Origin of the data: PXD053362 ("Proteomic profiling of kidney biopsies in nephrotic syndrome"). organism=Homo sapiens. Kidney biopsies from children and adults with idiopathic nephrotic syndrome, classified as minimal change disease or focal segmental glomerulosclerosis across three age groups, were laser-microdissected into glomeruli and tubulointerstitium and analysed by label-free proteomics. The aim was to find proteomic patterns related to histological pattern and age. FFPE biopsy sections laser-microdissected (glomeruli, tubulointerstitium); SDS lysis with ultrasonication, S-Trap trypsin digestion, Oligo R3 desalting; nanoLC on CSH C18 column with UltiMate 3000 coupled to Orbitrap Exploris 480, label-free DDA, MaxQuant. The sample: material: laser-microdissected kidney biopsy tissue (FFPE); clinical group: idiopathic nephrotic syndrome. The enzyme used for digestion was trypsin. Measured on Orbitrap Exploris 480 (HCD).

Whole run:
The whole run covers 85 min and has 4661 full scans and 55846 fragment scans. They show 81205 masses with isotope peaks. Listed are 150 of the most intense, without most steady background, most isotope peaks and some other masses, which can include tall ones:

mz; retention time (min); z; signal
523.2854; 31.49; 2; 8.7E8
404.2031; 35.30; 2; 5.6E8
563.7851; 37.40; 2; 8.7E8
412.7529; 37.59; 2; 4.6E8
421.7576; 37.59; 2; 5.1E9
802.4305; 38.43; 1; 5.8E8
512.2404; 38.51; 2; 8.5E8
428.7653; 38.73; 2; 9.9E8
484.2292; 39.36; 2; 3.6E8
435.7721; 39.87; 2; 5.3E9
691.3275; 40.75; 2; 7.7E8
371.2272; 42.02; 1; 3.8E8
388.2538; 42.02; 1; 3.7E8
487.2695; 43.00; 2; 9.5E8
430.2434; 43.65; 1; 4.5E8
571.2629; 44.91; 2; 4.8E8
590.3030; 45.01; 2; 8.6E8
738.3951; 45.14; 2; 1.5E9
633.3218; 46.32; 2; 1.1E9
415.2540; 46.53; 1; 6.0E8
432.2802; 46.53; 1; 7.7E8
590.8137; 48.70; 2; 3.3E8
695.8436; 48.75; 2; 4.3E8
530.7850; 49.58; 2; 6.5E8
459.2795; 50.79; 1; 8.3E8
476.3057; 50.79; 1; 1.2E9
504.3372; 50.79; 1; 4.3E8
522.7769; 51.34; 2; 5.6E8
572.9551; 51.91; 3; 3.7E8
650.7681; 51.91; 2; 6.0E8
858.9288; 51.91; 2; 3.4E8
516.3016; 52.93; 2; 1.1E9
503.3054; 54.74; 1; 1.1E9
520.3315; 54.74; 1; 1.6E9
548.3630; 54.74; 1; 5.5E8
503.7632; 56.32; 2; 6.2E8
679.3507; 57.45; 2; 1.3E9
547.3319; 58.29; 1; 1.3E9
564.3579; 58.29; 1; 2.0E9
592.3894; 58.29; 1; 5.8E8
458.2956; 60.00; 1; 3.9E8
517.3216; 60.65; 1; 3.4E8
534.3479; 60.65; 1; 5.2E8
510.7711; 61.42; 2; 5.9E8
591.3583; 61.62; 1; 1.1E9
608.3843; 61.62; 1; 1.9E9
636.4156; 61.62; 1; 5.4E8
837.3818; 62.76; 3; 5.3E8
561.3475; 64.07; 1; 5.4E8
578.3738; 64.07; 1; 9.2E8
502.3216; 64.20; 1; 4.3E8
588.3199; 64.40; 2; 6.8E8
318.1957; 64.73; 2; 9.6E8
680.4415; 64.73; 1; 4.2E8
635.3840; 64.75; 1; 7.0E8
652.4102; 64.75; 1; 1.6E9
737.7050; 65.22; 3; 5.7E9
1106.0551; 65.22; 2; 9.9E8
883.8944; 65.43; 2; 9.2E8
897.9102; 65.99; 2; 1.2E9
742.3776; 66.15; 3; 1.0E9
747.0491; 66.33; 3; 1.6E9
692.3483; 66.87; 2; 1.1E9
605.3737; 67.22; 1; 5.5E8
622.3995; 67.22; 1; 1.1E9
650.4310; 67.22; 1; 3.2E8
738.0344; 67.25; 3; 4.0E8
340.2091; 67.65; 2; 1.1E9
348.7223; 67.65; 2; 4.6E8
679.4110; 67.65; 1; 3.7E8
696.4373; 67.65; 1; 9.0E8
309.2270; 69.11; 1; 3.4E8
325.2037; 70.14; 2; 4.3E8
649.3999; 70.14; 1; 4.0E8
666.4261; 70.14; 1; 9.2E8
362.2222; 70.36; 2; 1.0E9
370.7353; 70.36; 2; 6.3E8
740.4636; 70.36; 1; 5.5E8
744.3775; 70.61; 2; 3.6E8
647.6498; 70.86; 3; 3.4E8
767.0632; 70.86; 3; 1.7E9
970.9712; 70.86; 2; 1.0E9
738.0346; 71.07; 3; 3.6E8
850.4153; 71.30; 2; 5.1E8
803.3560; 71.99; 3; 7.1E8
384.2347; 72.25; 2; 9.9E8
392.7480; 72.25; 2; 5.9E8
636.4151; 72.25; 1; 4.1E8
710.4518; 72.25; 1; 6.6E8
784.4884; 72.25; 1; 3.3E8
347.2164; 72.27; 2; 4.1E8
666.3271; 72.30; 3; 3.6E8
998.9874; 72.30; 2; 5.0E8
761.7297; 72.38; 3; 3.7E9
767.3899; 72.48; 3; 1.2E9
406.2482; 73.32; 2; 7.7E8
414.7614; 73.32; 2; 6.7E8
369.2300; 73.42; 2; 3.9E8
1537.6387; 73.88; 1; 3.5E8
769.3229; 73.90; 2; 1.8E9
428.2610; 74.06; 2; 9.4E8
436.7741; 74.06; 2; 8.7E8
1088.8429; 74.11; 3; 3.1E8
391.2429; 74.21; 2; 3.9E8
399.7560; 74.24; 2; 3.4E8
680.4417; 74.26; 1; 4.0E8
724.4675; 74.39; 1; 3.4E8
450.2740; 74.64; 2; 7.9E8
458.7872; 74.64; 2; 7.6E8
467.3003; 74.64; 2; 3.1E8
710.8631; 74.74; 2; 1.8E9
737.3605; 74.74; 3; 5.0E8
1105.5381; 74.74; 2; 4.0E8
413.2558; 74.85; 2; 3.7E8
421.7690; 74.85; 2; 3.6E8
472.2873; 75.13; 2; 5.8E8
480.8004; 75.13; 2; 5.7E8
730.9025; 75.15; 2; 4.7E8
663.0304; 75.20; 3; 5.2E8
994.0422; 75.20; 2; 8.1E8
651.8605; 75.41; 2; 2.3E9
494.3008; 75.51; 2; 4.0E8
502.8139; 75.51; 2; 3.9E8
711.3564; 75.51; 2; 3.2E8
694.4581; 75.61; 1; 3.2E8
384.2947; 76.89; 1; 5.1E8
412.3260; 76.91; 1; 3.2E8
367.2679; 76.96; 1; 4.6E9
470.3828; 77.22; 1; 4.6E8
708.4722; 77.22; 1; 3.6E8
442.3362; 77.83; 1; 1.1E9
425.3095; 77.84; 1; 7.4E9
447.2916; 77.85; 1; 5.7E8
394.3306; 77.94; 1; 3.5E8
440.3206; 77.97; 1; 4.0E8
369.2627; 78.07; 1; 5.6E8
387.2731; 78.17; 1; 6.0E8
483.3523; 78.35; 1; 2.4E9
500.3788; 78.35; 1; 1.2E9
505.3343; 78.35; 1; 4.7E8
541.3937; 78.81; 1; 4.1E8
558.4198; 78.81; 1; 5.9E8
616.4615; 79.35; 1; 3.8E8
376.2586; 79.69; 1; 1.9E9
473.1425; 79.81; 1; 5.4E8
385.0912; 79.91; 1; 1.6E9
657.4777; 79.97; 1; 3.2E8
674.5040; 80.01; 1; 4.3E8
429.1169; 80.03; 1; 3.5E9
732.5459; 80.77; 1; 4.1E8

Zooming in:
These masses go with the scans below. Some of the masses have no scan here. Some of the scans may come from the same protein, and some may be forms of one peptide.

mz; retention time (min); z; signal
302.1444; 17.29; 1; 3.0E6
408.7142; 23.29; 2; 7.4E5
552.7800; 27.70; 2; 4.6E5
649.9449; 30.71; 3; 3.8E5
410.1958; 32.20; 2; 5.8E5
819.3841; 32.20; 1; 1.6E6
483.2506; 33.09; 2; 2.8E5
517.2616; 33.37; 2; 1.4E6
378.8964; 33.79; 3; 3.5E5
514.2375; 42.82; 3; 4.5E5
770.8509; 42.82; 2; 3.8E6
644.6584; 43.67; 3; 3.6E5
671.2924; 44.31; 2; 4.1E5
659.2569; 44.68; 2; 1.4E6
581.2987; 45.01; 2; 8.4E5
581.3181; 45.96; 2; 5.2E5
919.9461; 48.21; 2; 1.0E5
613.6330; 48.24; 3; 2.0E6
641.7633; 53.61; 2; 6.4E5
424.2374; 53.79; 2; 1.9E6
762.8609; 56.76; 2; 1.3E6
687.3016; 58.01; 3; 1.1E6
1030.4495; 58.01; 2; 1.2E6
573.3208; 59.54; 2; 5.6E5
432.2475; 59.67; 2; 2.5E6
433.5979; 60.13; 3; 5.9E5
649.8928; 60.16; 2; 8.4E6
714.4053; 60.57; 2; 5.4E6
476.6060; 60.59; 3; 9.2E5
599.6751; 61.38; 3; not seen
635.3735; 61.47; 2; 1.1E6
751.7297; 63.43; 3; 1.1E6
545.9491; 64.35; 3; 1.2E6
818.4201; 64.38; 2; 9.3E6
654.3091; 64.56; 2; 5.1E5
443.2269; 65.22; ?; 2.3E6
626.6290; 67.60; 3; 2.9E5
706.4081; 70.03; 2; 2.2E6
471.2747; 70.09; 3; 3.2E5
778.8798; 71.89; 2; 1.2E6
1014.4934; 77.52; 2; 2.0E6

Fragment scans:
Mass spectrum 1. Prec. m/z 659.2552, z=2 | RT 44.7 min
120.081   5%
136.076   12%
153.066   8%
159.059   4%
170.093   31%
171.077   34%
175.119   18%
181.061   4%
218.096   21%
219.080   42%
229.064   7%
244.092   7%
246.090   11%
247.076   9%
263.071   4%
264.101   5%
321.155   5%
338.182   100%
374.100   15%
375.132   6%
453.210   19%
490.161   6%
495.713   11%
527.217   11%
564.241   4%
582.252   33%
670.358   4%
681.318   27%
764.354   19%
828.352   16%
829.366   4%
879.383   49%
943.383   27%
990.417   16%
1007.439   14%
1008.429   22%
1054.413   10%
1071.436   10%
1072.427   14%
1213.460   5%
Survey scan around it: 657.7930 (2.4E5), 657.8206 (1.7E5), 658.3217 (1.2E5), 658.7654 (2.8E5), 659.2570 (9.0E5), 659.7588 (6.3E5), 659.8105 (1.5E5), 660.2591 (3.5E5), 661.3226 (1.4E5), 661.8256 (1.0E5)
First choice: NMQ(deam)DM(ox)VEDYR - 80%; alternatively N(deam)MQDM(ox)VEDYR - 20%
The site of the modification is ambiguous.
Ion assignments (top candidate): y1 = 175.119; y2 = 338.182; y3 = 453.210; y4 = 582.252; y5 = 681.318; y6 = 828.352; y7 = 943.383; y8 = 1072.427; b2 = 246.090; b3 = 375.132; b4 = 490.161; y2-NH3 = 321.155; y4-H2O = 564.241; y6-CH4SO = 764.354; y7-CH4SO = 879.383; y8-CH4SO = 1008.429; y8-H2O = 1054.413; b2-NH3 = 229.064; a2 = 218.096; int. DM(ox) = 263.071; imm Y = 136.076

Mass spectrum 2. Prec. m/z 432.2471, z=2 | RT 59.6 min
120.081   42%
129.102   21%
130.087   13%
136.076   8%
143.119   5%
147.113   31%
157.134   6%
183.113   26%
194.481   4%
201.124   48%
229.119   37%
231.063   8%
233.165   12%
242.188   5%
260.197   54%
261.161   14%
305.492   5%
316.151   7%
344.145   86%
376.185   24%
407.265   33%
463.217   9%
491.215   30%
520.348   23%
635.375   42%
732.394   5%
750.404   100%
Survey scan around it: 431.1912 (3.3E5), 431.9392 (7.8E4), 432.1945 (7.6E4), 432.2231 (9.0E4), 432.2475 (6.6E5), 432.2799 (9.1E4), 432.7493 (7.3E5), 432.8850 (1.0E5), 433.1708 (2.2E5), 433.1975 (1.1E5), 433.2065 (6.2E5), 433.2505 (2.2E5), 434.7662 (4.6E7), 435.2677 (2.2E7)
First choice: LDDLFLK - 99%
Ion assignments: y1 = 147.113; y2 = 260.197; y3 = 407.265; y4 = 520.348; y5 = 635.375; y6 = 750.404; b2 = 229.119; b3 = 344.145; y1-H2O = 129.102; y1-NH3 = 130.087; y2-H2O = 242.188; y6-H2O = 732.394; a2 = 201.124; a3 = 316.151; int. DD = 231.063; int. LF-CO = 233.165; int. LF = 261.161; int. DLF = 376.185; int. DDLF = 491.215; imm F = 120.081

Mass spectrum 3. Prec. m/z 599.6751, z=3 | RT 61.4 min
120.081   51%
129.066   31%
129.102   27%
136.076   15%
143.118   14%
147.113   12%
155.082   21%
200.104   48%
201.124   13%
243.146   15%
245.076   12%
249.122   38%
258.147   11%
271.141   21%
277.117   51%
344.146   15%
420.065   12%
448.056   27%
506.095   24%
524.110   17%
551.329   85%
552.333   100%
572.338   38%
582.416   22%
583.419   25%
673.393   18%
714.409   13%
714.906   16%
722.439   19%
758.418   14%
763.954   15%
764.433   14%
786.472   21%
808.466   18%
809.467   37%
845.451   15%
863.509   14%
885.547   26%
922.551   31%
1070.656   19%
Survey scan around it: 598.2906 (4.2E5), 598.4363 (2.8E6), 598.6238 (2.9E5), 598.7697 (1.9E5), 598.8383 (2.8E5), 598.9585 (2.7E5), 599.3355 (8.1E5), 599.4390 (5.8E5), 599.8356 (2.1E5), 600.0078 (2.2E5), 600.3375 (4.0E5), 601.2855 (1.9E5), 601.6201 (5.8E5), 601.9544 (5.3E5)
First choice: AGAAVDELGKVLTPTQVK - 99%
Ion assignments: y1 = 147.113; y5 = 572.338; y6 = 673.393; y7 = 786.472; y8 = 885.547; y10 = 1070.656; y13++ = 714.409; y14++ = 763.954; b2 = 129.066; b3 = 200.104; b4 = 271.141; y1-H2O = 129.102; a4 = 243.146; int. VDE = 344.146; y13++ M+1 = 714.906

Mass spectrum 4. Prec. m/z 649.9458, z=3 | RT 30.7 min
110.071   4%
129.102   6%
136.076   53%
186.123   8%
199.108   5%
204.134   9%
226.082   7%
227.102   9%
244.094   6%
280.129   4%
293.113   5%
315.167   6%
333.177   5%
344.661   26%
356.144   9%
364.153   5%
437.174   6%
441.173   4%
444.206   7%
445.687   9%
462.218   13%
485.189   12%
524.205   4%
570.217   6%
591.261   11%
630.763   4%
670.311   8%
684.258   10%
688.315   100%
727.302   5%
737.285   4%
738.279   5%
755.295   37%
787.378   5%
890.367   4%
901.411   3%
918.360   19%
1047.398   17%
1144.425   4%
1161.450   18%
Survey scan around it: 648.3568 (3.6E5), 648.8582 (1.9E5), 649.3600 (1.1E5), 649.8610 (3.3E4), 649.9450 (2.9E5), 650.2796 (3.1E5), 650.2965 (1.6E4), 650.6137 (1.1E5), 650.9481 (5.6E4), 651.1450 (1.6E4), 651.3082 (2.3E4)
First choice: SSEHENAYENVPEEEGK - 99%
Ion assignments: y2 = 204.134; y3 = 333.177; y4 = 462.218; y5 = 591.261; y6 = 688.315; y6++ = 344.661; y7 = 787.378; b4 = 441.173; b5 = 570.217; b6 = 684.258; b7 = 755.295; b8 = 918.360; b9 = 1047.398; b9++ = 524.205; b10 = 1161.450; b11++ = 630.763; y1-H2O = 129.102; y2-H2O = 186.123; y3-H2O = 315.167; y4-H2O = 444.206; b7-H2O = 737.285; b10-NH3 = 1144.425; a7 = 727.302; a8 = 890.367; int. PE-CO = 199.108; int. EN-H2O = 226.082; int. PE = 227.102; int. EN = 244.094; int. YE = 293.113; int. PEE = 356.144; int. AYE = 364.153; int. PEEE = 485.189; imm H = 110.071; imm Y = 136.076

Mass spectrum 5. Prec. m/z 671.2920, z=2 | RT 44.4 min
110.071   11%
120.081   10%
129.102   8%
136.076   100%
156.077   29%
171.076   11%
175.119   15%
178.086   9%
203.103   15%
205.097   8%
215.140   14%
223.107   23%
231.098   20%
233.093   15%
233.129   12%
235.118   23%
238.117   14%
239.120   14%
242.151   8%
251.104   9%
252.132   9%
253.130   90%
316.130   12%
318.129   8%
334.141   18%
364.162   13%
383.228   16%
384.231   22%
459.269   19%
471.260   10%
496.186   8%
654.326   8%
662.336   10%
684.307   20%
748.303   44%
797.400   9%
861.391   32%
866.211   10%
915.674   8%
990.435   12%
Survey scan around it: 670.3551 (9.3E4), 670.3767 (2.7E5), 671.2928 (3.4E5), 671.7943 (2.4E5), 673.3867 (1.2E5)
First choice: YSTELGM(ox)YQPH - 99%
Ion assignments: y1 = 156.077; y2 = 253.130; y6 = 748.303; y7 = 861.391; y8 = 990.435; b2 = 251.104; y2-H2O = 235.118; y3-NH3 = 364.162; y6-CH4SO = 684.307; y7-CH4SO = 797.400; b2-H2O = 233.093; b3-H2O = 334.141; a2 = 223.107; int. TE-CO = 203.103; int. TE = 231.098; int. STE = 318.129; int. GM(ox)YQ = 496.186; imm H = 110.071; imm Y = 136.076

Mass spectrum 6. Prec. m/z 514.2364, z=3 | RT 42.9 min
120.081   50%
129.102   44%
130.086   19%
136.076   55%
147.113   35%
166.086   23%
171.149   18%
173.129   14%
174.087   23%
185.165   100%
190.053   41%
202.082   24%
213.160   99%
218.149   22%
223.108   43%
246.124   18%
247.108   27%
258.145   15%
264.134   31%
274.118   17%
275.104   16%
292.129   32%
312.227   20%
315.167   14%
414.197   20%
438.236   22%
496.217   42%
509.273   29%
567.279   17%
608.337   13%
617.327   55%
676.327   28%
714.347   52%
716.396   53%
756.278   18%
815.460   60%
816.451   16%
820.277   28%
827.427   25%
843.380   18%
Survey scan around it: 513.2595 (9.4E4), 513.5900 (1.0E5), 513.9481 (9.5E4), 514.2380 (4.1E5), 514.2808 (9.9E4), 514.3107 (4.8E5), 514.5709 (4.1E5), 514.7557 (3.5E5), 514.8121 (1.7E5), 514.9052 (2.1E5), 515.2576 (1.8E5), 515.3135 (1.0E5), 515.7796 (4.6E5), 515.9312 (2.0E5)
First choice: (ac)-M(ox)DDREDLVYQAK - 99%
Ion assignments: y1 = 147.113; y2 = 218.149; y4 = 509.273; y5 = 608.337; y11++ = 676.327; b1 = 190.053; b6 = 820.277; y1-H2O = 129.102; y1-NH3 = 130.086; b6-CH4SO = 756.278; imm Y = 136.076
Further peaks fit a co-eluting peptide: NSLFEYQK [z=2] - b2 = 202.082; b3 = 315.167; y3 = 438.236; y4 = 567.279; y5 = 714.347; y6 = 827.427

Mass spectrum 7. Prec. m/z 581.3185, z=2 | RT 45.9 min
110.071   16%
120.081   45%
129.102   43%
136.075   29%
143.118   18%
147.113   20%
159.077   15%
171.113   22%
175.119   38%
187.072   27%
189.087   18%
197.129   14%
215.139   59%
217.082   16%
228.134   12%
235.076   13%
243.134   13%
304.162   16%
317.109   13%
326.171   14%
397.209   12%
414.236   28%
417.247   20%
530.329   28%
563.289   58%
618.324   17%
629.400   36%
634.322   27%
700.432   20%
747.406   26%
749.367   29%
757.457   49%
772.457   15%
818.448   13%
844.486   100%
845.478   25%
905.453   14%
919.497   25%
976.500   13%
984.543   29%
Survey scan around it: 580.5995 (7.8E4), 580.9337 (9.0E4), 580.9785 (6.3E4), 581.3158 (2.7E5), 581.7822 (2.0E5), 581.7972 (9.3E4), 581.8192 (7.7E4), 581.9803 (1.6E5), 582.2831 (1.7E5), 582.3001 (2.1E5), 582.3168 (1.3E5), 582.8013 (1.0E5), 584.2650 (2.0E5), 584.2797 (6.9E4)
First choice: LGM(ox)SGAVLLER - 99%
Ion assignments: y1 = 175.119; y2 = 304.162; y3 = 417.247; y4 = 530.329; y5 = 629.400; y6 = 700.432; y7 = 757.457; y8 = 844.486; b2 = 171.113; y8-NH3++ = 414.236; y10-CH4SO = 984.543; a2 = 143.118; int. GAV = 228.134
Further peaks fit a co-eluting peptide: EITALAPSTMK [z=2] - y1 = 147.113; b2 = 243.134; y5 = 563.289; y6 = 634.322; y7 = 747.406; y8 = 818.448; y9 = 919.497

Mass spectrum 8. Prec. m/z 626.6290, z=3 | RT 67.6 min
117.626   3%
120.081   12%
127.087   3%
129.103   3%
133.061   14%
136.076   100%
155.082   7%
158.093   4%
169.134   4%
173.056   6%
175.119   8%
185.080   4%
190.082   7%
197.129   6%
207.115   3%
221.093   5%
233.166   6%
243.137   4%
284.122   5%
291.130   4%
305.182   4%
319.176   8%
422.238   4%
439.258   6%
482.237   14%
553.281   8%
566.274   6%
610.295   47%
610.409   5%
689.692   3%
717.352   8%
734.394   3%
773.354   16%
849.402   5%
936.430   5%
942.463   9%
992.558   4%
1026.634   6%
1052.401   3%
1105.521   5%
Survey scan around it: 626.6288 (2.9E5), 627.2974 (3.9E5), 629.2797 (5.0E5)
First choice: GPAPVLEYDYYGAYGSR - 99%
Ion assignments: y1 = 175.119; y3 = 319.176; y4 = 482.237; y5 = 553.281; y6 = 610.295; y7 = 773.354; y8 = 936.430; b2 = 155.082; b5 = 422.238; b9 = 942.463; b10 = 1105.521; y1-NH3 = 158.093; a2 = 127.087; int. PV-CO = 169.134; int. PV = 197.129; int. YG = 221.093; int. LE = 243.137; int. PVLE = 439.258; int. PVLEYD = 717.352; imm Y = 136.076

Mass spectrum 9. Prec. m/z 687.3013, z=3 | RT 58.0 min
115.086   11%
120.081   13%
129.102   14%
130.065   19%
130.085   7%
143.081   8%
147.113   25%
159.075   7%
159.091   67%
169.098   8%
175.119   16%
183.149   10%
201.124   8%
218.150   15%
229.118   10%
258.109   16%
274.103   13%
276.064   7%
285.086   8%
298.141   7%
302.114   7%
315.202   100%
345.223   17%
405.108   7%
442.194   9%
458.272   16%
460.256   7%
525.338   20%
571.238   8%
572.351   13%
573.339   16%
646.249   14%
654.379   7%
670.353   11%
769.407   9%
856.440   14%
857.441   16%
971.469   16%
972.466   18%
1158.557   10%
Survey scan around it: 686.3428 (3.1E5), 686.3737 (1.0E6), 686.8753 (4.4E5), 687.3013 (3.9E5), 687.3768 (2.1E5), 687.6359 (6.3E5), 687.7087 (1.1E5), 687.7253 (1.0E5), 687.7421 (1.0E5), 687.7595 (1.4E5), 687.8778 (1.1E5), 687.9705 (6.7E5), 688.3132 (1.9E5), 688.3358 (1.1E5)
First choice: AADC(cam)EVEQWDSDEPIPAK - 99%
Ion assignments: y1 = 147.113; y2 = 218.150; y3 = 315.202; y5 = 525.338; y6 = 654.379; y7 = 769.407; y8 = 856.440; y9 = 971.469; b2 = 143.081; b3 = 258.109; b6 = 646.249; y1-H2O = 129.102; y1-NH3 = 130.085; y2-NH3 = 201.124; a2 = 115.086; int. PA = 169.098; int. EV = 229.118; int. DC(cam) = 276.064; int. WD = 302.114; int. DC(cam)E = 405.108; imm W = 159.091; y9 M+1 = 972.466

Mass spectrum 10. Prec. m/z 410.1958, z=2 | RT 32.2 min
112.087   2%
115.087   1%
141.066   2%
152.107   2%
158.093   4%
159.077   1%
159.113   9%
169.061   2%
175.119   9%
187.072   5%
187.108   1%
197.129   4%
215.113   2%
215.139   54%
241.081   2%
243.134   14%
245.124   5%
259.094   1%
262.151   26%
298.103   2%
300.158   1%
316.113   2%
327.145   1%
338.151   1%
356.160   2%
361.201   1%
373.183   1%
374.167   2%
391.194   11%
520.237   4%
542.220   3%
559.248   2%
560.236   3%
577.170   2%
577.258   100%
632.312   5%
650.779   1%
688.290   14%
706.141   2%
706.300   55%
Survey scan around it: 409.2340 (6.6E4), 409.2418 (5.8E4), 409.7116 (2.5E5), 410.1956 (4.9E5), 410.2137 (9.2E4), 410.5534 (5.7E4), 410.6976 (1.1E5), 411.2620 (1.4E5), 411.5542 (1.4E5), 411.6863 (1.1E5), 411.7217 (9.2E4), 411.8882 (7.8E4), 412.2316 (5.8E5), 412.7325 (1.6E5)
First choice: LEGEESR - 99%
Ion assignments: y1 = 175.119; y2 = 262.151; y3 = 391.194; y4 = 520.237; y5 = 577.258; y6 = 706.300; b2 = 243.134; b3 = 300.158; y1-NH3 = 158.093; y2-NH3 = 245.124; y3-H2O = 373.183; y3-NH3 = 374.167; y5-H2O = 559.248; y5-NH3 = 560.236; y6-H2O = 688.290; a2 = 215.139; int. EG-CO = 159.077; int. EG-H2O = 169.061; int. EG = 187.072; int. EE-H2O = 241.081; int. EE = 259.094; int. EGE-H2O = 298.103; int. EGE = 316.113; imm R-NH3 = 112.087

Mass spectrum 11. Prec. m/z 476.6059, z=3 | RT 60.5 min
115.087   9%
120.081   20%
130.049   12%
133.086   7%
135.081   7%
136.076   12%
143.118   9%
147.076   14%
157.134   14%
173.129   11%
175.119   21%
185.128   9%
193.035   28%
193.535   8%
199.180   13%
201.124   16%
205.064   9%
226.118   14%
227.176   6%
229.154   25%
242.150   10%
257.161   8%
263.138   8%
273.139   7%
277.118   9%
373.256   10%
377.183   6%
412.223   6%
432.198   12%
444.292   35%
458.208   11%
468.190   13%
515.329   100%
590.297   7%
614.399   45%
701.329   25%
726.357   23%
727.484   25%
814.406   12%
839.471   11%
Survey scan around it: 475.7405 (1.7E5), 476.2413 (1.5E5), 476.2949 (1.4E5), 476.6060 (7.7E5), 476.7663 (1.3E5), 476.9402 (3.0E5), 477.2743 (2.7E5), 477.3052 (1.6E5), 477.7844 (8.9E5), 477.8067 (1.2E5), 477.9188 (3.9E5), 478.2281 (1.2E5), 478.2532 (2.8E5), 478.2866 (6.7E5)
First choice: ALM(ox)GSPQLVAAVVR - 99%
Ion assignments: y1 = 175.119; y3 = 373.256; y4 = 444.292; y5 = 515.329; y6 = 614.399; y7 = 727.484; b2 = 185.128; b7 = 701.329; b8 = 814.406; y2-NH3 = 257.161; b5-H2O = 458.208; a2 = 157.134; int. M(ox)G = 205.064; int. PQ = 226.118; int. QL = 242.150

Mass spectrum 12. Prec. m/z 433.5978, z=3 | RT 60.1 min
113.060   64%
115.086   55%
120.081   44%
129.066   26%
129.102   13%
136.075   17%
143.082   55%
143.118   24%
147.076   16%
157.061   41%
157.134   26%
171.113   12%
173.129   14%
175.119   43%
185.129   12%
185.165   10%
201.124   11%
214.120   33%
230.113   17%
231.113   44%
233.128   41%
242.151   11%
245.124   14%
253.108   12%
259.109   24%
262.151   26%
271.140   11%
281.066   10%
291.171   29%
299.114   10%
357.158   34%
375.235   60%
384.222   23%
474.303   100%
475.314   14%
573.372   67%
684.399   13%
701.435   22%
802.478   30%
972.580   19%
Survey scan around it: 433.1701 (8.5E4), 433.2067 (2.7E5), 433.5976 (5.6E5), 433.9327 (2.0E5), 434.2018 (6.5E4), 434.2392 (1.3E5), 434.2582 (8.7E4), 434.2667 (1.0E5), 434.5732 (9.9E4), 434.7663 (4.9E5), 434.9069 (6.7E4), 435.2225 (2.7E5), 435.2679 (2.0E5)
First choice: AAAIGITQVVISR - 99%
Ion assignments: y1 = 175.119; y2 = 262.151; y3 = 375.235; y4 = 474.303; y5 = 573.372; y6 = 701.435; y7 = 802.478; y9 = 972.580; b2 = 143.082; b3 = 214.120; b5 = 384.222; y2-NH3 = 245.124; y6-NH3 = 684.399; a2 = 115.086; int. IG-CO = 143.118; int. AI-CO = 157.134; int. IG = 171.113; int. IS-CO = 173.129; int. AI = 185.129; int. IS = 201.124; int. TQ = 230.113; int. AIG = 242.151

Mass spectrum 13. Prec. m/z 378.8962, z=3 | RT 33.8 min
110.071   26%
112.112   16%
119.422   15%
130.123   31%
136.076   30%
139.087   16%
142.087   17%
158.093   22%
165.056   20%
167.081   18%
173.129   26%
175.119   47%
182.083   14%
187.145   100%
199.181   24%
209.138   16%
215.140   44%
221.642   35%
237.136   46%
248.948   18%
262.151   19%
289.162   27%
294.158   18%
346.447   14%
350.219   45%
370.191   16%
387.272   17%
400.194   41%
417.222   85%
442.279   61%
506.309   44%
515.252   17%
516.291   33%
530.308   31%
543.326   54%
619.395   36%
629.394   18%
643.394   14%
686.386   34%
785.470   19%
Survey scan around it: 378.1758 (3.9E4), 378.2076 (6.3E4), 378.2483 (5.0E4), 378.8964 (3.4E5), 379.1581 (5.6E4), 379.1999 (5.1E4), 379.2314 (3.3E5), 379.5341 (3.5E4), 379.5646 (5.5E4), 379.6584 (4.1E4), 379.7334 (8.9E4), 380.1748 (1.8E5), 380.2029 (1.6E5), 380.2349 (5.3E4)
First choice: IVHVGLVQNR - 99%
Ion assignments: y1 = 175.119; y2 = 289.162; y3 = 417.222; y4 = 516.291; y7 = 785.470; b3 = 350.219; b5 = 506.309; b6 = 619.395; y1-NH3 = 158.093; y3-NH3 = 400.194; int. HVG = 294.158; imm H = 110.071

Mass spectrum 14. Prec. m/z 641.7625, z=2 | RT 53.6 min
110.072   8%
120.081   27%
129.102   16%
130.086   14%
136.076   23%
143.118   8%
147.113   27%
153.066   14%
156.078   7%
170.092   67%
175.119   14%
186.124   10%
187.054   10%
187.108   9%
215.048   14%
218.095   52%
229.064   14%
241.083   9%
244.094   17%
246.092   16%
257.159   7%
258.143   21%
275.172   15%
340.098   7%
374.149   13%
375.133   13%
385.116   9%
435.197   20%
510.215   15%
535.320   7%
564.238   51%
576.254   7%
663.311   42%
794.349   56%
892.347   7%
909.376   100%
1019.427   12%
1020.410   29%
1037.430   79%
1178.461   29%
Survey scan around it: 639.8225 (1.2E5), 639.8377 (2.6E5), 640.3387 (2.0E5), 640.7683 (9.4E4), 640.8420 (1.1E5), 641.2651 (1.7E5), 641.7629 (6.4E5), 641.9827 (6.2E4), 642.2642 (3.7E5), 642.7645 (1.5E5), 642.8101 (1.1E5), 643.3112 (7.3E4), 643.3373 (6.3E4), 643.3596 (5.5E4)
First choice: NMQDMVED(-h2o)YR - 85%
Ion assignments: y1 = 175.119; y3 = 435.197; y4 = 564.238; y5 = 663.311; y6 = 794.349; y7 = 909.376; y8 = 1037.430; b2 = 246.092; b3 = 374.149; y7-NH3 = 892.347; y8-H2O = 1019.427; y8-NH3 = 1020.410; y8-H2O++ = 510.215; b2-NH3 = 229.064; a2 = 218.095; int. QD = 244.094; int. MQD = 375.133; imm Y = 136.076

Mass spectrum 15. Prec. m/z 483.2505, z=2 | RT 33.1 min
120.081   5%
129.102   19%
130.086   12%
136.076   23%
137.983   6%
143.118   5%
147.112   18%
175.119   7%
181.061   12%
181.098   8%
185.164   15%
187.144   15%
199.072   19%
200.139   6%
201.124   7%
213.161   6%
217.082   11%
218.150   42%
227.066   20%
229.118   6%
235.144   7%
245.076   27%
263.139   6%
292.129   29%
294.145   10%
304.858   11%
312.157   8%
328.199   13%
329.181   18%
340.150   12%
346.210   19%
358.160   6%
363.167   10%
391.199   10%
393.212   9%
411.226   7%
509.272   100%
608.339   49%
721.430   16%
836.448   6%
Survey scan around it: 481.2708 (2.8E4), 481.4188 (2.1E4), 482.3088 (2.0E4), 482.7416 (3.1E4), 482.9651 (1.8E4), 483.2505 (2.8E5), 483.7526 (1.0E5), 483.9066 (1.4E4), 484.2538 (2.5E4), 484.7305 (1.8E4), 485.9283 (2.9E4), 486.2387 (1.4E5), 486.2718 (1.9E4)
Compared with scan 6, this peptide measures about 575.20 Da lighter. Recurring here: scan 6's y1, y2, y4 and y5. Shifted by that mass: scan 6's b6 to 245.076 (b2 here).
First choice: EDLVYQAK - 99%
Ion assignments: y1 = 147.112; y2 = 218.150; y3 = 346.210; y4 = 509.272; y5 = 608.339; y6 = 721.430; y7 = 836.448; b2 = 245.076; b3 = 358.160; y1-H2O = 129.102; y1-NH3 = 130.086; y2-H2O = 200.139; y2-NH3 = 201.124; y3-H2O = 328.199; y3-NH3 = 329.181; b2-H2O = 227.066; b3-H2O = 340.150; a2 = 217.082; int. LV-CO = 185.164; int. LV = 213.161; int. DL = 229.118; int. VY-CO = 235.144; int. VY = 263.139; int. YQ = 292.129; int. YQA = 363.167; int. VYQ = 391.199; imm Y = 136.076

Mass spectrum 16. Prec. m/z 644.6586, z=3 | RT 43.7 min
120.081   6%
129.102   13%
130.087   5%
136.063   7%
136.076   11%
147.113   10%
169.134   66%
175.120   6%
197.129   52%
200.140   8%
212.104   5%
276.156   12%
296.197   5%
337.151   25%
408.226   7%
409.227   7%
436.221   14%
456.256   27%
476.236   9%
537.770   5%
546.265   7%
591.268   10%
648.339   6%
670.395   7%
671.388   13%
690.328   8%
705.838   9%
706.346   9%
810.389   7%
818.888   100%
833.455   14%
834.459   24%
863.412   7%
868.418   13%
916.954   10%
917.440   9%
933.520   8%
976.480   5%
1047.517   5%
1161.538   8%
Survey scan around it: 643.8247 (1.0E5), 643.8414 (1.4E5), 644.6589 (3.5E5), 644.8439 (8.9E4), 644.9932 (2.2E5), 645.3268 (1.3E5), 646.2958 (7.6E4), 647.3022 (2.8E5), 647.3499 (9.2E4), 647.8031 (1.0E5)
First choice: VPVPEDK(me)YTAQVDAEEK - 70%; alternatively VPVPED(me)KYTAQVDAEEK - 10%
The site of the modification is ambiguous.
Ion assignments (top candidate): y1 = 147.113; y2 = 276.156; y4 = 476.236; y5 = 591.268; y6 = 690.328; y11++ = 648.339; y12++ = 705.838; y14++ = 818.888; y14+++ = 546.265; y15++ = 868.418; y16++ = 916.954; b2 = 197.129; b3 = 296.197; y1-H2O = 129.102; y1-NH3 = 130.087; y6-NH3++ = 337.151; y14-NH3++ = 810.389; a2 = 169.134; imm Y = 136.076; y12++ M+1 = 706.346

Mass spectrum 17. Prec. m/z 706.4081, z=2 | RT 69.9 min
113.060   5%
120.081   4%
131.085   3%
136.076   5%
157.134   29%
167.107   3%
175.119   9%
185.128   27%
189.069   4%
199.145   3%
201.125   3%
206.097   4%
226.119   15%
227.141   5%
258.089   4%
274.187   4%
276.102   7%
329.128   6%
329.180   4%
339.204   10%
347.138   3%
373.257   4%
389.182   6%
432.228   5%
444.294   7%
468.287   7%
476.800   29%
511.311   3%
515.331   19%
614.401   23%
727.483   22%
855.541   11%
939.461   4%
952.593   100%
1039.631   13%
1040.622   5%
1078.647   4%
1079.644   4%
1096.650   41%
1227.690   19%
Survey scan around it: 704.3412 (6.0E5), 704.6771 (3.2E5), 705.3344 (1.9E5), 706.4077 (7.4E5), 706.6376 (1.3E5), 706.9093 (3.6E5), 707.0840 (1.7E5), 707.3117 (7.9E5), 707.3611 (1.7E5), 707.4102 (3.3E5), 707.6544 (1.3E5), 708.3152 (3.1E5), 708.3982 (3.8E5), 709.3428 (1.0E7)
Relative to scan 11, this peptide measures about 15.99 Da lighter. Recurring here: scan 11's b2, y1, y3, y4, y5, y6 and y7.
First choice: ALMGSPQLVAAVVR - 99%
Ion assignments: y1 = 175.119; y2 = 274.187; y3 = 373.257; y4 = 444.294; y5 = 515.331; y6 = 614.401; y7 = 727.483; y8 = 855.541; y9 = 952.593; y9++ = 476.800; y10 = 1039.631; y11 = 1096.650; y12 = 1227.690; b2 = 185.128; y9-NH3++ = 468.287; y10-H2O++ = 511.311; y11-H2O = 1078.647; a2 = 157.134; int. MG = 189.069; int. VV = 199.145; int. PQ = 226.119; int. MGS-H2O = 258.089; int. MGS = 276.102; int. PQL = 339.204; y11-H2O M+1 = 1079.644

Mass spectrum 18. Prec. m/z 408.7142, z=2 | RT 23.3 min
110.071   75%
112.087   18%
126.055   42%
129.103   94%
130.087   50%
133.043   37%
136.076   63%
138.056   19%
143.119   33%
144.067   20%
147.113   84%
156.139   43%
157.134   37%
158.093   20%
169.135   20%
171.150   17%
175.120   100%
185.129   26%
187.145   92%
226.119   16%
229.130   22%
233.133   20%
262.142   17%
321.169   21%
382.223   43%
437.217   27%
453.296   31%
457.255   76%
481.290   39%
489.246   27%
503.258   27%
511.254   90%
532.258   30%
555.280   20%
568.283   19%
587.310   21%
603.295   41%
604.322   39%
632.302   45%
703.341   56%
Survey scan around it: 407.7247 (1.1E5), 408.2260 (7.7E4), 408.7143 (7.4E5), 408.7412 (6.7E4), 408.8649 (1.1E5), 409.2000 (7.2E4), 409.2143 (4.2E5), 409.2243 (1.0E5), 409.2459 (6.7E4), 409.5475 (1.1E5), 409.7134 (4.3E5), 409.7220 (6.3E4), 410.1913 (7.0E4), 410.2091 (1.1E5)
First choice: LAEQAER - 75%
Ion assignments: y1 = 175.120; y4 = 503.258; y5 = 632.302; y6 = 703.341; b2 = 185.129; y1-NH3 = 158.093; a2 = 157.134; imm R-NH3 = 112.087

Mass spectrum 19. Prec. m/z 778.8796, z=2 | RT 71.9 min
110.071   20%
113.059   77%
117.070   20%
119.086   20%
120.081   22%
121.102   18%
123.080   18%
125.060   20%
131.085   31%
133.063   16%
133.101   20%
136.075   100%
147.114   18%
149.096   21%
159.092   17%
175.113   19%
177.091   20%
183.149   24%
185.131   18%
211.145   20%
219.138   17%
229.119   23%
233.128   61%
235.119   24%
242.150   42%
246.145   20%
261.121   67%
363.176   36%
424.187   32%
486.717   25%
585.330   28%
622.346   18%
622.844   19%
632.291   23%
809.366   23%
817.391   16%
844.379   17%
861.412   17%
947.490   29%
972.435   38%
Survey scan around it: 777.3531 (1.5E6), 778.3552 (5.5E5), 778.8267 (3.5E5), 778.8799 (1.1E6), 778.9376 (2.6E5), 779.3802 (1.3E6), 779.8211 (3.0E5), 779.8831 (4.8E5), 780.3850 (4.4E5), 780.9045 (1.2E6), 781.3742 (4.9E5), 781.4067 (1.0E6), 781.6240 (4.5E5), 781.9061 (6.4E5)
First choice: YPYWPHQPIENL - 99%
Ion assignments: y2 = 246.145; y5 = 585.330; y8 = 947.490; b2 = 261.121; b3 = 424.187; b6 = 844.379; b7 = 972.435; b7++ = 486.717; y2-NH3 = 229.119; a2 = 233.128; int. PI-CO = 183.149; int. PI = 211.145; int. PH = 235.119; int. PHQ = 363.176; imm H = 110.071; imm Y = 136.075; imm W = 159.092

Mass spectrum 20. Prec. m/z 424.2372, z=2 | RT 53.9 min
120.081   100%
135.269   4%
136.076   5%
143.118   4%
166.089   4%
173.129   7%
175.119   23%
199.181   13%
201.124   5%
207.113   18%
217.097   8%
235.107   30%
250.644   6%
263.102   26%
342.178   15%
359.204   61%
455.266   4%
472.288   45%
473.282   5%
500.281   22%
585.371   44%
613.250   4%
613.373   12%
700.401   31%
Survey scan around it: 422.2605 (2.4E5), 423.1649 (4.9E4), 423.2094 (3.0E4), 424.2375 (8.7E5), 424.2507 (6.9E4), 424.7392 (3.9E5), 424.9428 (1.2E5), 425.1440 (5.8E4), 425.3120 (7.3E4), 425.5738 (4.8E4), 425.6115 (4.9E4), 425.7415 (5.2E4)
First choice: FDILPSR - 99%
Ion assignments: y1 = 175.119; y3 = 359.204; y4 = 472.288; y5 = 585.371; y6 = 700.401; b2 = 263.102; y3-NH3 = 342.178; y4-NH3 = 455.266; a2 = 235.107; imm F = 120.081

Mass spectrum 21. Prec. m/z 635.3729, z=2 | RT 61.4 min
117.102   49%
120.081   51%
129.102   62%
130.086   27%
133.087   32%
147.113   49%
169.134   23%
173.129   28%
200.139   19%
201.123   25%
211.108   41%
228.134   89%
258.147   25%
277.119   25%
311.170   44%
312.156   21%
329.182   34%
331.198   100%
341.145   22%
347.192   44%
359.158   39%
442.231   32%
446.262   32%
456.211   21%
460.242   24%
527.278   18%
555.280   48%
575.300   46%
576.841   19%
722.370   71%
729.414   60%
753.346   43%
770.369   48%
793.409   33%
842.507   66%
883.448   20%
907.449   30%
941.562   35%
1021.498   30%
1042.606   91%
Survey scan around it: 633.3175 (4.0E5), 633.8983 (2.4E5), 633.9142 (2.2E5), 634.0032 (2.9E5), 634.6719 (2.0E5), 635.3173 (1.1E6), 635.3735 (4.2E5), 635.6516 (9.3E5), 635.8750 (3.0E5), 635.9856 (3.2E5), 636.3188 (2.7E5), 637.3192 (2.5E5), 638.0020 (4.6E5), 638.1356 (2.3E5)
First choice: VQTVLGLVEPSK - 99%
Ion assignments: y1 = 147.113; y3 = 331.198; y4 = 460.242; y7 = 729.414; y8 = 842.507; y9 = 941.562; y10 = 1042.606; b2 = 228.134; b3 = 329.182; y1-H2O = 129.102; y1-NH3 = 130.086; y4-H2O = 442.231; y11-H2O++ = 576.841; b2-NH3 = 211.108; b3-H2O = 311.170; b3-NH3 = 312.156; a2 = 200.139; int. TV-CO = 173.129; int. TV = 201.123
Further peaks fit a co-eluting peptide: KDDPVTNLNNAFEVAEK [z=3] - y3 = 347.192; b3 = 359.158; y4 = 446.262; b4 = 456.211; b5 = 555.280; y5 = 575.300; y6 = 722.370; b7 = 770.369; y7 = 793.409; b8 = 883.448; y8 = 907.449; y9 = 1021.498

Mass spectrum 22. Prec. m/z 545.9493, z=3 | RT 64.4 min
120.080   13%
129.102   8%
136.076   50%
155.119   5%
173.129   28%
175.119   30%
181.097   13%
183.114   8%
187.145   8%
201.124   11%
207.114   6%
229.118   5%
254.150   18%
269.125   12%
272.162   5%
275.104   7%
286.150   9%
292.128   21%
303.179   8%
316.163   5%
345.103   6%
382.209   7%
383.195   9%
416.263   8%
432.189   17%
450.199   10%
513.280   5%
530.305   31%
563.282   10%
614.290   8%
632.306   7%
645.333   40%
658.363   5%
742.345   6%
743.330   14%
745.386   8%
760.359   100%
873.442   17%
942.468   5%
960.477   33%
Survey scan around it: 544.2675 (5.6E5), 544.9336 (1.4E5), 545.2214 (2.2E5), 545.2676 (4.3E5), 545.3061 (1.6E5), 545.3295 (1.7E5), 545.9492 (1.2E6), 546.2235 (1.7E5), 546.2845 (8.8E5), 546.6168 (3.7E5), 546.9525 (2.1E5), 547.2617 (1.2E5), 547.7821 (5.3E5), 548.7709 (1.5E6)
First choice: YQGTILSIDDNLQR - 99%
Ion assignments: y1 = 175.119; y2 = 303.179; y3 = 416.263; y4 = 530.305; y5 = 645.333; y6 = 760.359; y7 = 873.442; y8 = 960.477; b2 = 292.128; b4 = 450.199; b5 = 563.282; y2-NH3 = 286.150; y4-NH3 = 513.280; y6-H2O = 742.345; y6-NH3 = 743.330; y8-H2O = 942.468; b2-NH3 = 275.104; b4-H2O = 432.189; b6-H2O = 658.363; b7-H2O = 745.386; int. LS-CO = 173.129; int. LS-H2O = 183.114; int. LS = 201.124; int. ID = 229.118; int. GTI-H2O = 254.150; int. GTI = 272.162; int. DDN = 345.103; imm Y = 136.076

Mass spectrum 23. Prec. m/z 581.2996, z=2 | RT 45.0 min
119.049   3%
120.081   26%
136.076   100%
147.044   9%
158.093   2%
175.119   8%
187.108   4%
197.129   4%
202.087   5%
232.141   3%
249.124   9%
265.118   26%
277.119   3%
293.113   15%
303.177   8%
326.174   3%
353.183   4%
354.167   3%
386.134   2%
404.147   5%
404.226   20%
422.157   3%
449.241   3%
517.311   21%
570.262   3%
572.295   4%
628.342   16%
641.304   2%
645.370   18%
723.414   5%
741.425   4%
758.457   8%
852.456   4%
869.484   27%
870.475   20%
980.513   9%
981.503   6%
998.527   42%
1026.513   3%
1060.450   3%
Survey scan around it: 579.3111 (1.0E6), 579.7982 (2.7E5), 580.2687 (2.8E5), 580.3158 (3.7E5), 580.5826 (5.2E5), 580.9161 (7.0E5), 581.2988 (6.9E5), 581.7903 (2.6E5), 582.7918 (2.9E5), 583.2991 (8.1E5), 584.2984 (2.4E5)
First choice: unassigned

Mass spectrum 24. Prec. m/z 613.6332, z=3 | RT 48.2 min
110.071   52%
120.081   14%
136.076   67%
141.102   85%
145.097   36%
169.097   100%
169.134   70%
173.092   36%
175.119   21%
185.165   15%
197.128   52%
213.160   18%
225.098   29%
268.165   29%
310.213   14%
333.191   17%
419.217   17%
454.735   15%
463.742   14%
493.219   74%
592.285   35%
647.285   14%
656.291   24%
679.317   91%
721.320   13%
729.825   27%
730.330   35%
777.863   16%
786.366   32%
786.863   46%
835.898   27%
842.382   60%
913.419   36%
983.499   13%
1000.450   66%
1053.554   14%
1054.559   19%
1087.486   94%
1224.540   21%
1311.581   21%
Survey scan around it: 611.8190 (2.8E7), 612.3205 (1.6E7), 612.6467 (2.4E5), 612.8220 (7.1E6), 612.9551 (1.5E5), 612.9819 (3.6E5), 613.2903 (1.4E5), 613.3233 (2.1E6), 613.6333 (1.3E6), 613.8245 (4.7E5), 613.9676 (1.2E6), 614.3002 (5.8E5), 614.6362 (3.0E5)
First choice: APVIFSHSSAYSVC(cam)ASR - 99%
Ion assignments: y1 = 175.119; y3 = 333.191; y4 = 493.219; y5 = 592.285; y6 = 679.317; y7 = 842.382; y8 = 913.419; y9 = 1000.450; y10 = 1087.486; y11 = 1224.540; y12 = 1311.581; y12++ = 656.291; y13++ = 729.825; y14++ = 786.366; y15++ = 835.898; b2 = 169.097; b3 = 268.165; b9++ = 463.742; y12-H2O++ = 647.285; y13-NH3++ = 721.320; y14-NH3++ = 777.863; b9-H2O++ = 454.735; a2 = 141.102; int. PV-CO = 169.134; int. VI-CO = 185.165; int. PV = 197.128; int. VI = 213.160; int. SH = 225.098; int. PVI = 310.213; imm H = 110.071; imm F = 120.081; imm Y = 136.076; y13++ M+1 = 730.330; y14++ M+1 = 786.863

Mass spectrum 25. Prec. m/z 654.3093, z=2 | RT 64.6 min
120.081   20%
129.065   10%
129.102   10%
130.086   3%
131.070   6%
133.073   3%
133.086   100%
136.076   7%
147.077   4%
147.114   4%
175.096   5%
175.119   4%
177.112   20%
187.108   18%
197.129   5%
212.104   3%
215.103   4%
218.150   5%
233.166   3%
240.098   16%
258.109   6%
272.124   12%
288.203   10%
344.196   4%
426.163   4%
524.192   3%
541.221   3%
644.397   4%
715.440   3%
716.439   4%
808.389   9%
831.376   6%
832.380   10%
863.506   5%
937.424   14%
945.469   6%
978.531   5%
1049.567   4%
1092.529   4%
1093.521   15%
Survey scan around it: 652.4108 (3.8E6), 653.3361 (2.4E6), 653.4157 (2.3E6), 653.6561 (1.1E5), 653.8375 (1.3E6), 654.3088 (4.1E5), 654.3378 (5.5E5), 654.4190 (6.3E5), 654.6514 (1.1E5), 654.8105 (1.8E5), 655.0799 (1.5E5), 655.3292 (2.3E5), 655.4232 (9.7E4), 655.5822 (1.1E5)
First choice: DVGVEFEEDLR - 99%
Ion assignments: y1 = 175.119; y2 = 288.203; y6 = 808.389; y7 = 937.424; y9 = 1093.521; b2 = 215.103; b3 = 272.124; a2 = 187.108; imm F = 120.081

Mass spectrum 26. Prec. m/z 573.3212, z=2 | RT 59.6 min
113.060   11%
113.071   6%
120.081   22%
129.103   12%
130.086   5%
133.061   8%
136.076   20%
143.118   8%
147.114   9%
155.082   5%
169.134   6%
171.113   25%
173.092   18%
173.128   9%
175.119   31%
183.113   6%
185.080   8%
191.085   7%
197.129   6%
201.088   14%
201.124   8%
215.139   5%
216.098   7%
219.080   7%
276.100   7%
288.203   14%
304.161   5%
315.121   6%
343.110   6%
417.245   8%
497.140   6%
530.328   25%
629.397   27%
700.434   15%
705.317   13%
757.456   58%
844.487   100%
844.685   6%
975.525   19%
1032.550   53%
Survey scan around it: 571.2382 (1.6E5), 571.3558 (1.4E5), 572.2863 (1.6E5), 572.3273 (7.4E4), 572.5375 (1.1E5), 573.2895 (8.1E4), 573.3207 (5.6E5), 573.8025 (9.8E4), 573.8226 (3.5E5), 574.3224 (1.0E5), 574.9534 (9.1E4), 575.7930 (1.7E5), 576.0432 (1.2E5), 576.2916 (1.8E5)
Relative to scan 7, the neutral mass is about 15.99 Da lighter. Recurring here: scan 7's y1, y2, y3, y4, y5, y6, y7 and y8.
First choice: LGMSGAVLLER - 99%
Ion assignments: y1 = 175.119; y2 = 304.161; y3 = 417.245; y4 = 530.328; y5 = 629.397; y6 = 700.434; y7 = 757.456; y8 = 844.487; y9 = 975.525; y10 = 1032.550; b2 = 171.113; a2 = 143.118; int. MS-CO = 191.085; int. SGA = 216.098; int. MS = 219.080; int. GMS = 276.100

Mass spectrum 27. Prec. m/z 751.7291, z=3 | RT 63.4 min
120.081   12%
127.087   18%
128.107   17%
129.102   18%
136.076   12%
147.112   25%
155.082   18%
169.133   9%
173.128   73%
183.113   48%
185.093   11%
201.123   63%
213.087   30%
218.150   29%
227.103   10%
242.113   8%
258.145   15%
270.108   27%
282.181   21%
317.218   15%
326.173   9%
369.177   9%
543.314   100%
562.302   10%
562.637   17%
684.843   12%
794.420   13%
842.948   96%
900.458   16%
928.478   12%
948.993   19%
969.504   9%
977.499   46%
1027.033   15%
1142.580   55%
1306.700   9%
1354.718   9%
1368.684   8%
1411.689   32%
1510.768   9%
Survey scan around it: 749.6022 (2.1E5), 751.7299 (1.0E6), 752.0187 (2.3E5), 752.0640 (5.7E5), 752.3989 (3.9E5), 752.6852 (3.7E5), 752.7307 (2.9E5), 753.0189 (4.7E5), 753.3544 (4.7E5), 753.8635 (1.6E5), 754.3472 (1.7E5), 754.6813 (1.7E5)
First choice: VTVGPDPSLVYRPDVDPEVAK - 99%
Ion assignments: y1 = 147.112; y2 = 218.150; y3 = 317.218; y5 = 543.314; y14++ = 794.420; y15++ = 842.948; y16++ = 900.458; y17++ = 948.993; y18++ = 977.499; y19++ = 1027.033; b2 = 201.123; y1-H2O = 129.102; b2-H2O = 183.113; b3-H2O = 282.181; a2 = 173.128; int. GP-CO = 127.087; int. GP = 155.082; int. PS = 185.093; int. PD = 213.087; int. PE = 227.103; int. TVG = 258.145; int. GPD = 270.108; int. PEV = 326.173; int. VGPD = 369.177; imm Y = 136.076

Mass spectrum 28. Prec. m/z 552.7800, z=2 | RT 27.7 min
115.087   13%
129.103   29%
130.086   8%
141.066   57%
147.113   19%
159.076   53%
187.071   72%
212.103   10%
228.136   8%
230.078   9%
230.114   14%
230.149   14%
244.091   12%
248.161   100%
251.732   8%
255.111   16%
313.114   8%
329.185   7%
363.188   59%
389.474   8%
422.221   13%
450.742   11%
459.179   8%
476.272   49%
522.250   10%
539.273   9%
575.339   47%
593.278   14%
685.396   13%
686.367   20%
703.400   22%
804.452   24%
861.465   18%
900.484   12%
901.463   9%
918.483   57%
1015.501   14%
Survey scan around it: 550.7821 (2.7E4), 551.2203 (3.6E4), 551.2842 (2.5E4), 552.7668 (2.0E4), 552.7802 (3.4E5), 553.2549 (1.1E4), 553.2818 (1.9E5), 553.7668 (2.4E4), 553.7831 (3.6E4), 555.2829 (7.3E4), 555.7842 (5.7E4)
First choice: ADGGTQVIDTK - 99%
Ion assignments: y1 = 147.113; y2 = 248.161; y3 = 363.188; y4 = 476.272; y5 = 575.339; y6 = 703.400; y7 = 804.452; y8 = 861.465; y9 = 918.483; b2 = 187.071; b3 = 244.091; y1-H2O = 129.103; y1-NH3 = 130.086; y2-H2O = 230.149; y6-H2O = 685.396; y6-NH3 = 686.367; y9-H2O = 900.484; y9-NH3 = 901.463; y9-H2O++ = 450.742; y10-H2O = 1015.501; a2 = 159.076; int. TQ-H2O = 212.103; int. QV = 228.136; int. DGG = 230.078; int. TQ = 230.114; int. TQV = 329.185

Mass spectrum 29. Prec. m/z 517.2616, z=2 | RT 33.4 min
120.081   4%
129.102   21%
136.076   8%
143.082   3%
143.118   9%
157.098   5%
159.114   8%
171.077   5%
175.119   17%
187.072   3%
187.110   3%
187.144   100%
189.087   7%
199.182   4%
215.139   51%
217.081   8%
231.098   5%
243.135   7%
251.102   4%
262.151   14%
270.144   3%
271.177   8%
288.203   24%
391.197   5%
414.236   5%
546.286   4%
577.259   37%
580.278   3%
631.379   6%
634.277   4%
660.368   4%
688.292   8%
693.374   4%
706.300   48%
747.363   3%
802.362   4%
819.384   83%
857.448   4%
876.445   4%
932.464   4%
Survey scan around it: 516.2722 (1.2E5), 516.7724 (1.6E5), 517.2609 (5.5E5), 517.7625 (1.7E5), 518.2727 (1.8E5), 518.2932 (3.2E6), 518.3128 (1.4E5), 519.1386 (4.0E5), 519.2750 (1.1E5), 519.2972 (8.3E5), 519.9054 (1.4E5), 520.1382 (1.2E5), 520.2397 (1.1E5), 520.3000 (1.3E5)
Compared with scan 10, the neutral mass is about 214.13 Da heavier. The peaks in common include scan 10's y1, y2, y3, y5 and y6.
First choice: TLLEGEESR - 99%
Ion assignments: y1 = 175.119; y2 = 262.151; y3 = 391.197; y5 = 577.259; y6 = 706.300; y7 = 819.384; y8 = 932.464; b2 = 215.139; y6-H2O = 688.292; y7-NH3 = 802.362; a2 = 187.144; int. EG = 187.072; int. ES-CO = 189.087; int. ES = 217.081; int. LE = 243.135

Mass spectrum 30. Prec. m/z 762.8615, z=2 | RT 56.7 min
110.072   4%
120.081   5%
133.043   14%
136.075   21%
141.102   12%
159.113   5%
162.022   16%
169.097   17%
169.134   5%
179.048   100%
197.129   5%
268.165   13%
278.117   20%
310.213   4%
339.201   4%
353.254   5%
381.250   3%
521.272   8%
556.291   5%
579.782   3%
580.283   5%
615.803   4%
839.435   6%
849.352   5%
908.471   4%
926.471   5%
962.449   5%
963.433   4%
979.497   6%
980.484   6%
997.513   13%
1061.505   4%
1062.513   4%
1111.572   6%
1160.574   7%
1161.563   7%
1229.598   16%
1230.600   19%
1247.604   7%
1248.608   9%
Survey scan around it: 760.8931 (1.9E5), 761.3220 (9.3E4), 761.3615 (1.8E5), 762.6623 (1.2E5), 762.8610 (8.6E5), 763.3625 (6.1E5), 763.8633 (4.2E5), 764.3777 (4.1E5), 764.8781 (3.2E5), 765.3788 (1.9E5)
Compared with scan 24, this peptide measures about 314.17 Da lighter. Shared peaks include that scan's b2 and b3. Shifted by that mass: that scan's y4 to 179.048 (y1 here), y5 to 278.117 (y2 here).
First choice: APVIFSHSSAYSVC(cam) - 99%
Ion assignments: y1 = 179.048; y2 = 278.117; b2 = 169.097; b3 = 268.165; b4 = 381.250; b8 = 839.435; b9 = 926.471; b10 = 997.513; b11 = 1160.574; b12 = 1247.604; b10-H2O = 979.497; b12-H2O = 1229.598; a2 = 141.102; a4 = 353.254; int. PV-CO = 169.134; int. PV = 197.129; int. PVI = 310.213; imm H = 110.072; imm F = 120.081; imm C(cam) = 133.043; imm Y = 136.075; b12-H2O M+1 = 1230.600; b12 M+1 = 1248.608

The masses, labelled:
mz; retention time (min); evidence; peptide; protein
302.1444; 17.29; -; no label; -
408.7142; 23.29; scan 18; LAEQAER (uncertain); YWHAE (or a close relative), if the peptide is right
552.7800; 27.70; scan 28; ADGGTQVIDTK; DLD
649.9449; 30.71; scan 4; SSEHENAYENVPEEEGK; PDZK1IP1
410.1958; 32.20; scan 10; LEGEESR; KRT1 (or a close relative), a contaminant
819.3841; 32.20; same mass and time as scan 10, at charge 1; LEGEESR; KRT1 (or a close relative), a contaminant
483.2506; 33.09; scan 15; EDLVYQAK; YWHAE
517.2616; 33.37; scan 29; TLLEGEESR; KRT1 (or a close relative), a contaminant
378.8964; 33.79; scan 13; IVHVGLVQNR; UPB1
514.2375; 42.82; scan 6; (ac)-M(ox)DDREDLVYQAK; YWHAE
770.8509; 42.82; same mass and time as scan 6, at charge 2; (ac)-M(ox)DDREDLVYQAK; YWHAE
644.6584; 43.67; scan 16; VPVPEDK(me)YTAQVDAEEK (uncertain); ATP5PD, if the peptide is right
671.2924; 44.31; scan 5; YSTELGM(ox)YQPH; MIOX
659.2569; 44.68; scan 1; NMQ(deam)DM(ox)VEDYR (site uncertain); KRT1 (or a close relative), a contaminant
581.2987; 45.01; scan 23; no label; -
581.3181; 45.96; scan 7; LGM(ox)SGAVLLER; SARDH
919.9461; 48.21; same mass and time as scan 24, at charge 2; APVIFSHSSAYSVC(cam)ASR; DPEP1
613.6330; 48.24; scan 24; APVIFSHSSAYSVC(cam)ASR; DPEP1
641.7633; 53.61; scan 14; NMQDMVED(-h2o)YR; KRT1 (or a close relative), a contaminant
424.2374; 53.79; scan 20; FDILPSR; TGM3
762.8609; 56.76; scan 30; APVIFSHSSAYSVC(cam); DPEP1
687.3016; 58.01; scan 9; AADC(cam)EVEQWDSDEPIPAK; GRHPR
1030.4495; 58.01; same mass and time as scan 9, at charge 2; AADC(cam)EVEQWDSDEPIPAK; GRHPR
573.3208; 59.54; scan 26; LGMSGAVLLER; SARDH
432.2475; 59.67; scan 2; LDDLFLK; LRPPRC
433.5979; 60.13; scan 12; AAAIGITQVVISR; SFXN2
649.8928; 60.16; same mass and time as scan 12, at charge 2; AAAIGITQVVISR; SFXN2
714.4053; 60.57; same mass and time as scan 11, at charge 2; ALM(ox)GSPQLVAAVVR; JUP
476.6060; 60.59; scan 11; ALM(ox)GSPQLVAAVVR; JUP
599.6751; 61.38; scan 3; AGAAVDELGKVLTPTQVK; PEBP1
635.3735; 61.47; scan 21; VQTVLGLVEPSK; PTER
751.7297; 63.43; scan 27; VTVGPDPSLVYRPDVDPEVAK; MIOX
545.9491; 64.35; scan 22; YQGTILSIDDNLQR; DSG1, a contaminant
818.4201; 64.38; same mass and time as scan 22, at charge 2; YQGTILSIDDNLQR; DSG1, a contaminant
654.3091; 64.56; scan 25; DVGVEFEEDLR; RBP5
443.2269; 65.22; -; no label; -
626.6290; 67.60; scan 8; GPAPVLEYDYYGAYGSR; SARDH
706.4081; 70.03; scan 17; ALMGSPQLVAAVVR; JUP
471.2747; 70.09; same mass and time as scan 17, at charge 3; ALMGSPQLVAAVVR; JUP
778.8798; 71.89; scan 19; YPYWPHQPIENL; ATP5PD
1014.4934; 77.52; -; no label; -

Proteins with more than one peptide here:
- Scans 1, 10, 14 and 29: 3 peptides of Keratin, type II cytoskeletal 1 (KRT1, P04264), a common contaminant. These scans cover residues 258-267 and 484-492 of its 644 residues. 1 of the peptides could also come from a close relative.
- Scans 5 and 27: 2 peptides of Inositol oxygenase (MIOX, Q9UGB7). These scans cover residues 3-23 and 172-182 of its 285 residues.
- Scans 6 and 15: 2 peptides of 14-3-3 protein epsilon (YWHAE, P62258). These scans cover residues 1-12 of its 255 residues. Scan 18 may belong here too.
- Scans 7, 8 and 26: 2 peptides of Sarcosine dehydrogenase, mitochondrial (SARDH, Q9UL12). These scans cover residues 88-98 and 515-531 of its 918 residues.
- Scans 24 and 30: 2 peptides of Dipeptidase 1 (DPEP1, P16444). These scans cover residues 229-245 of its 411 residues.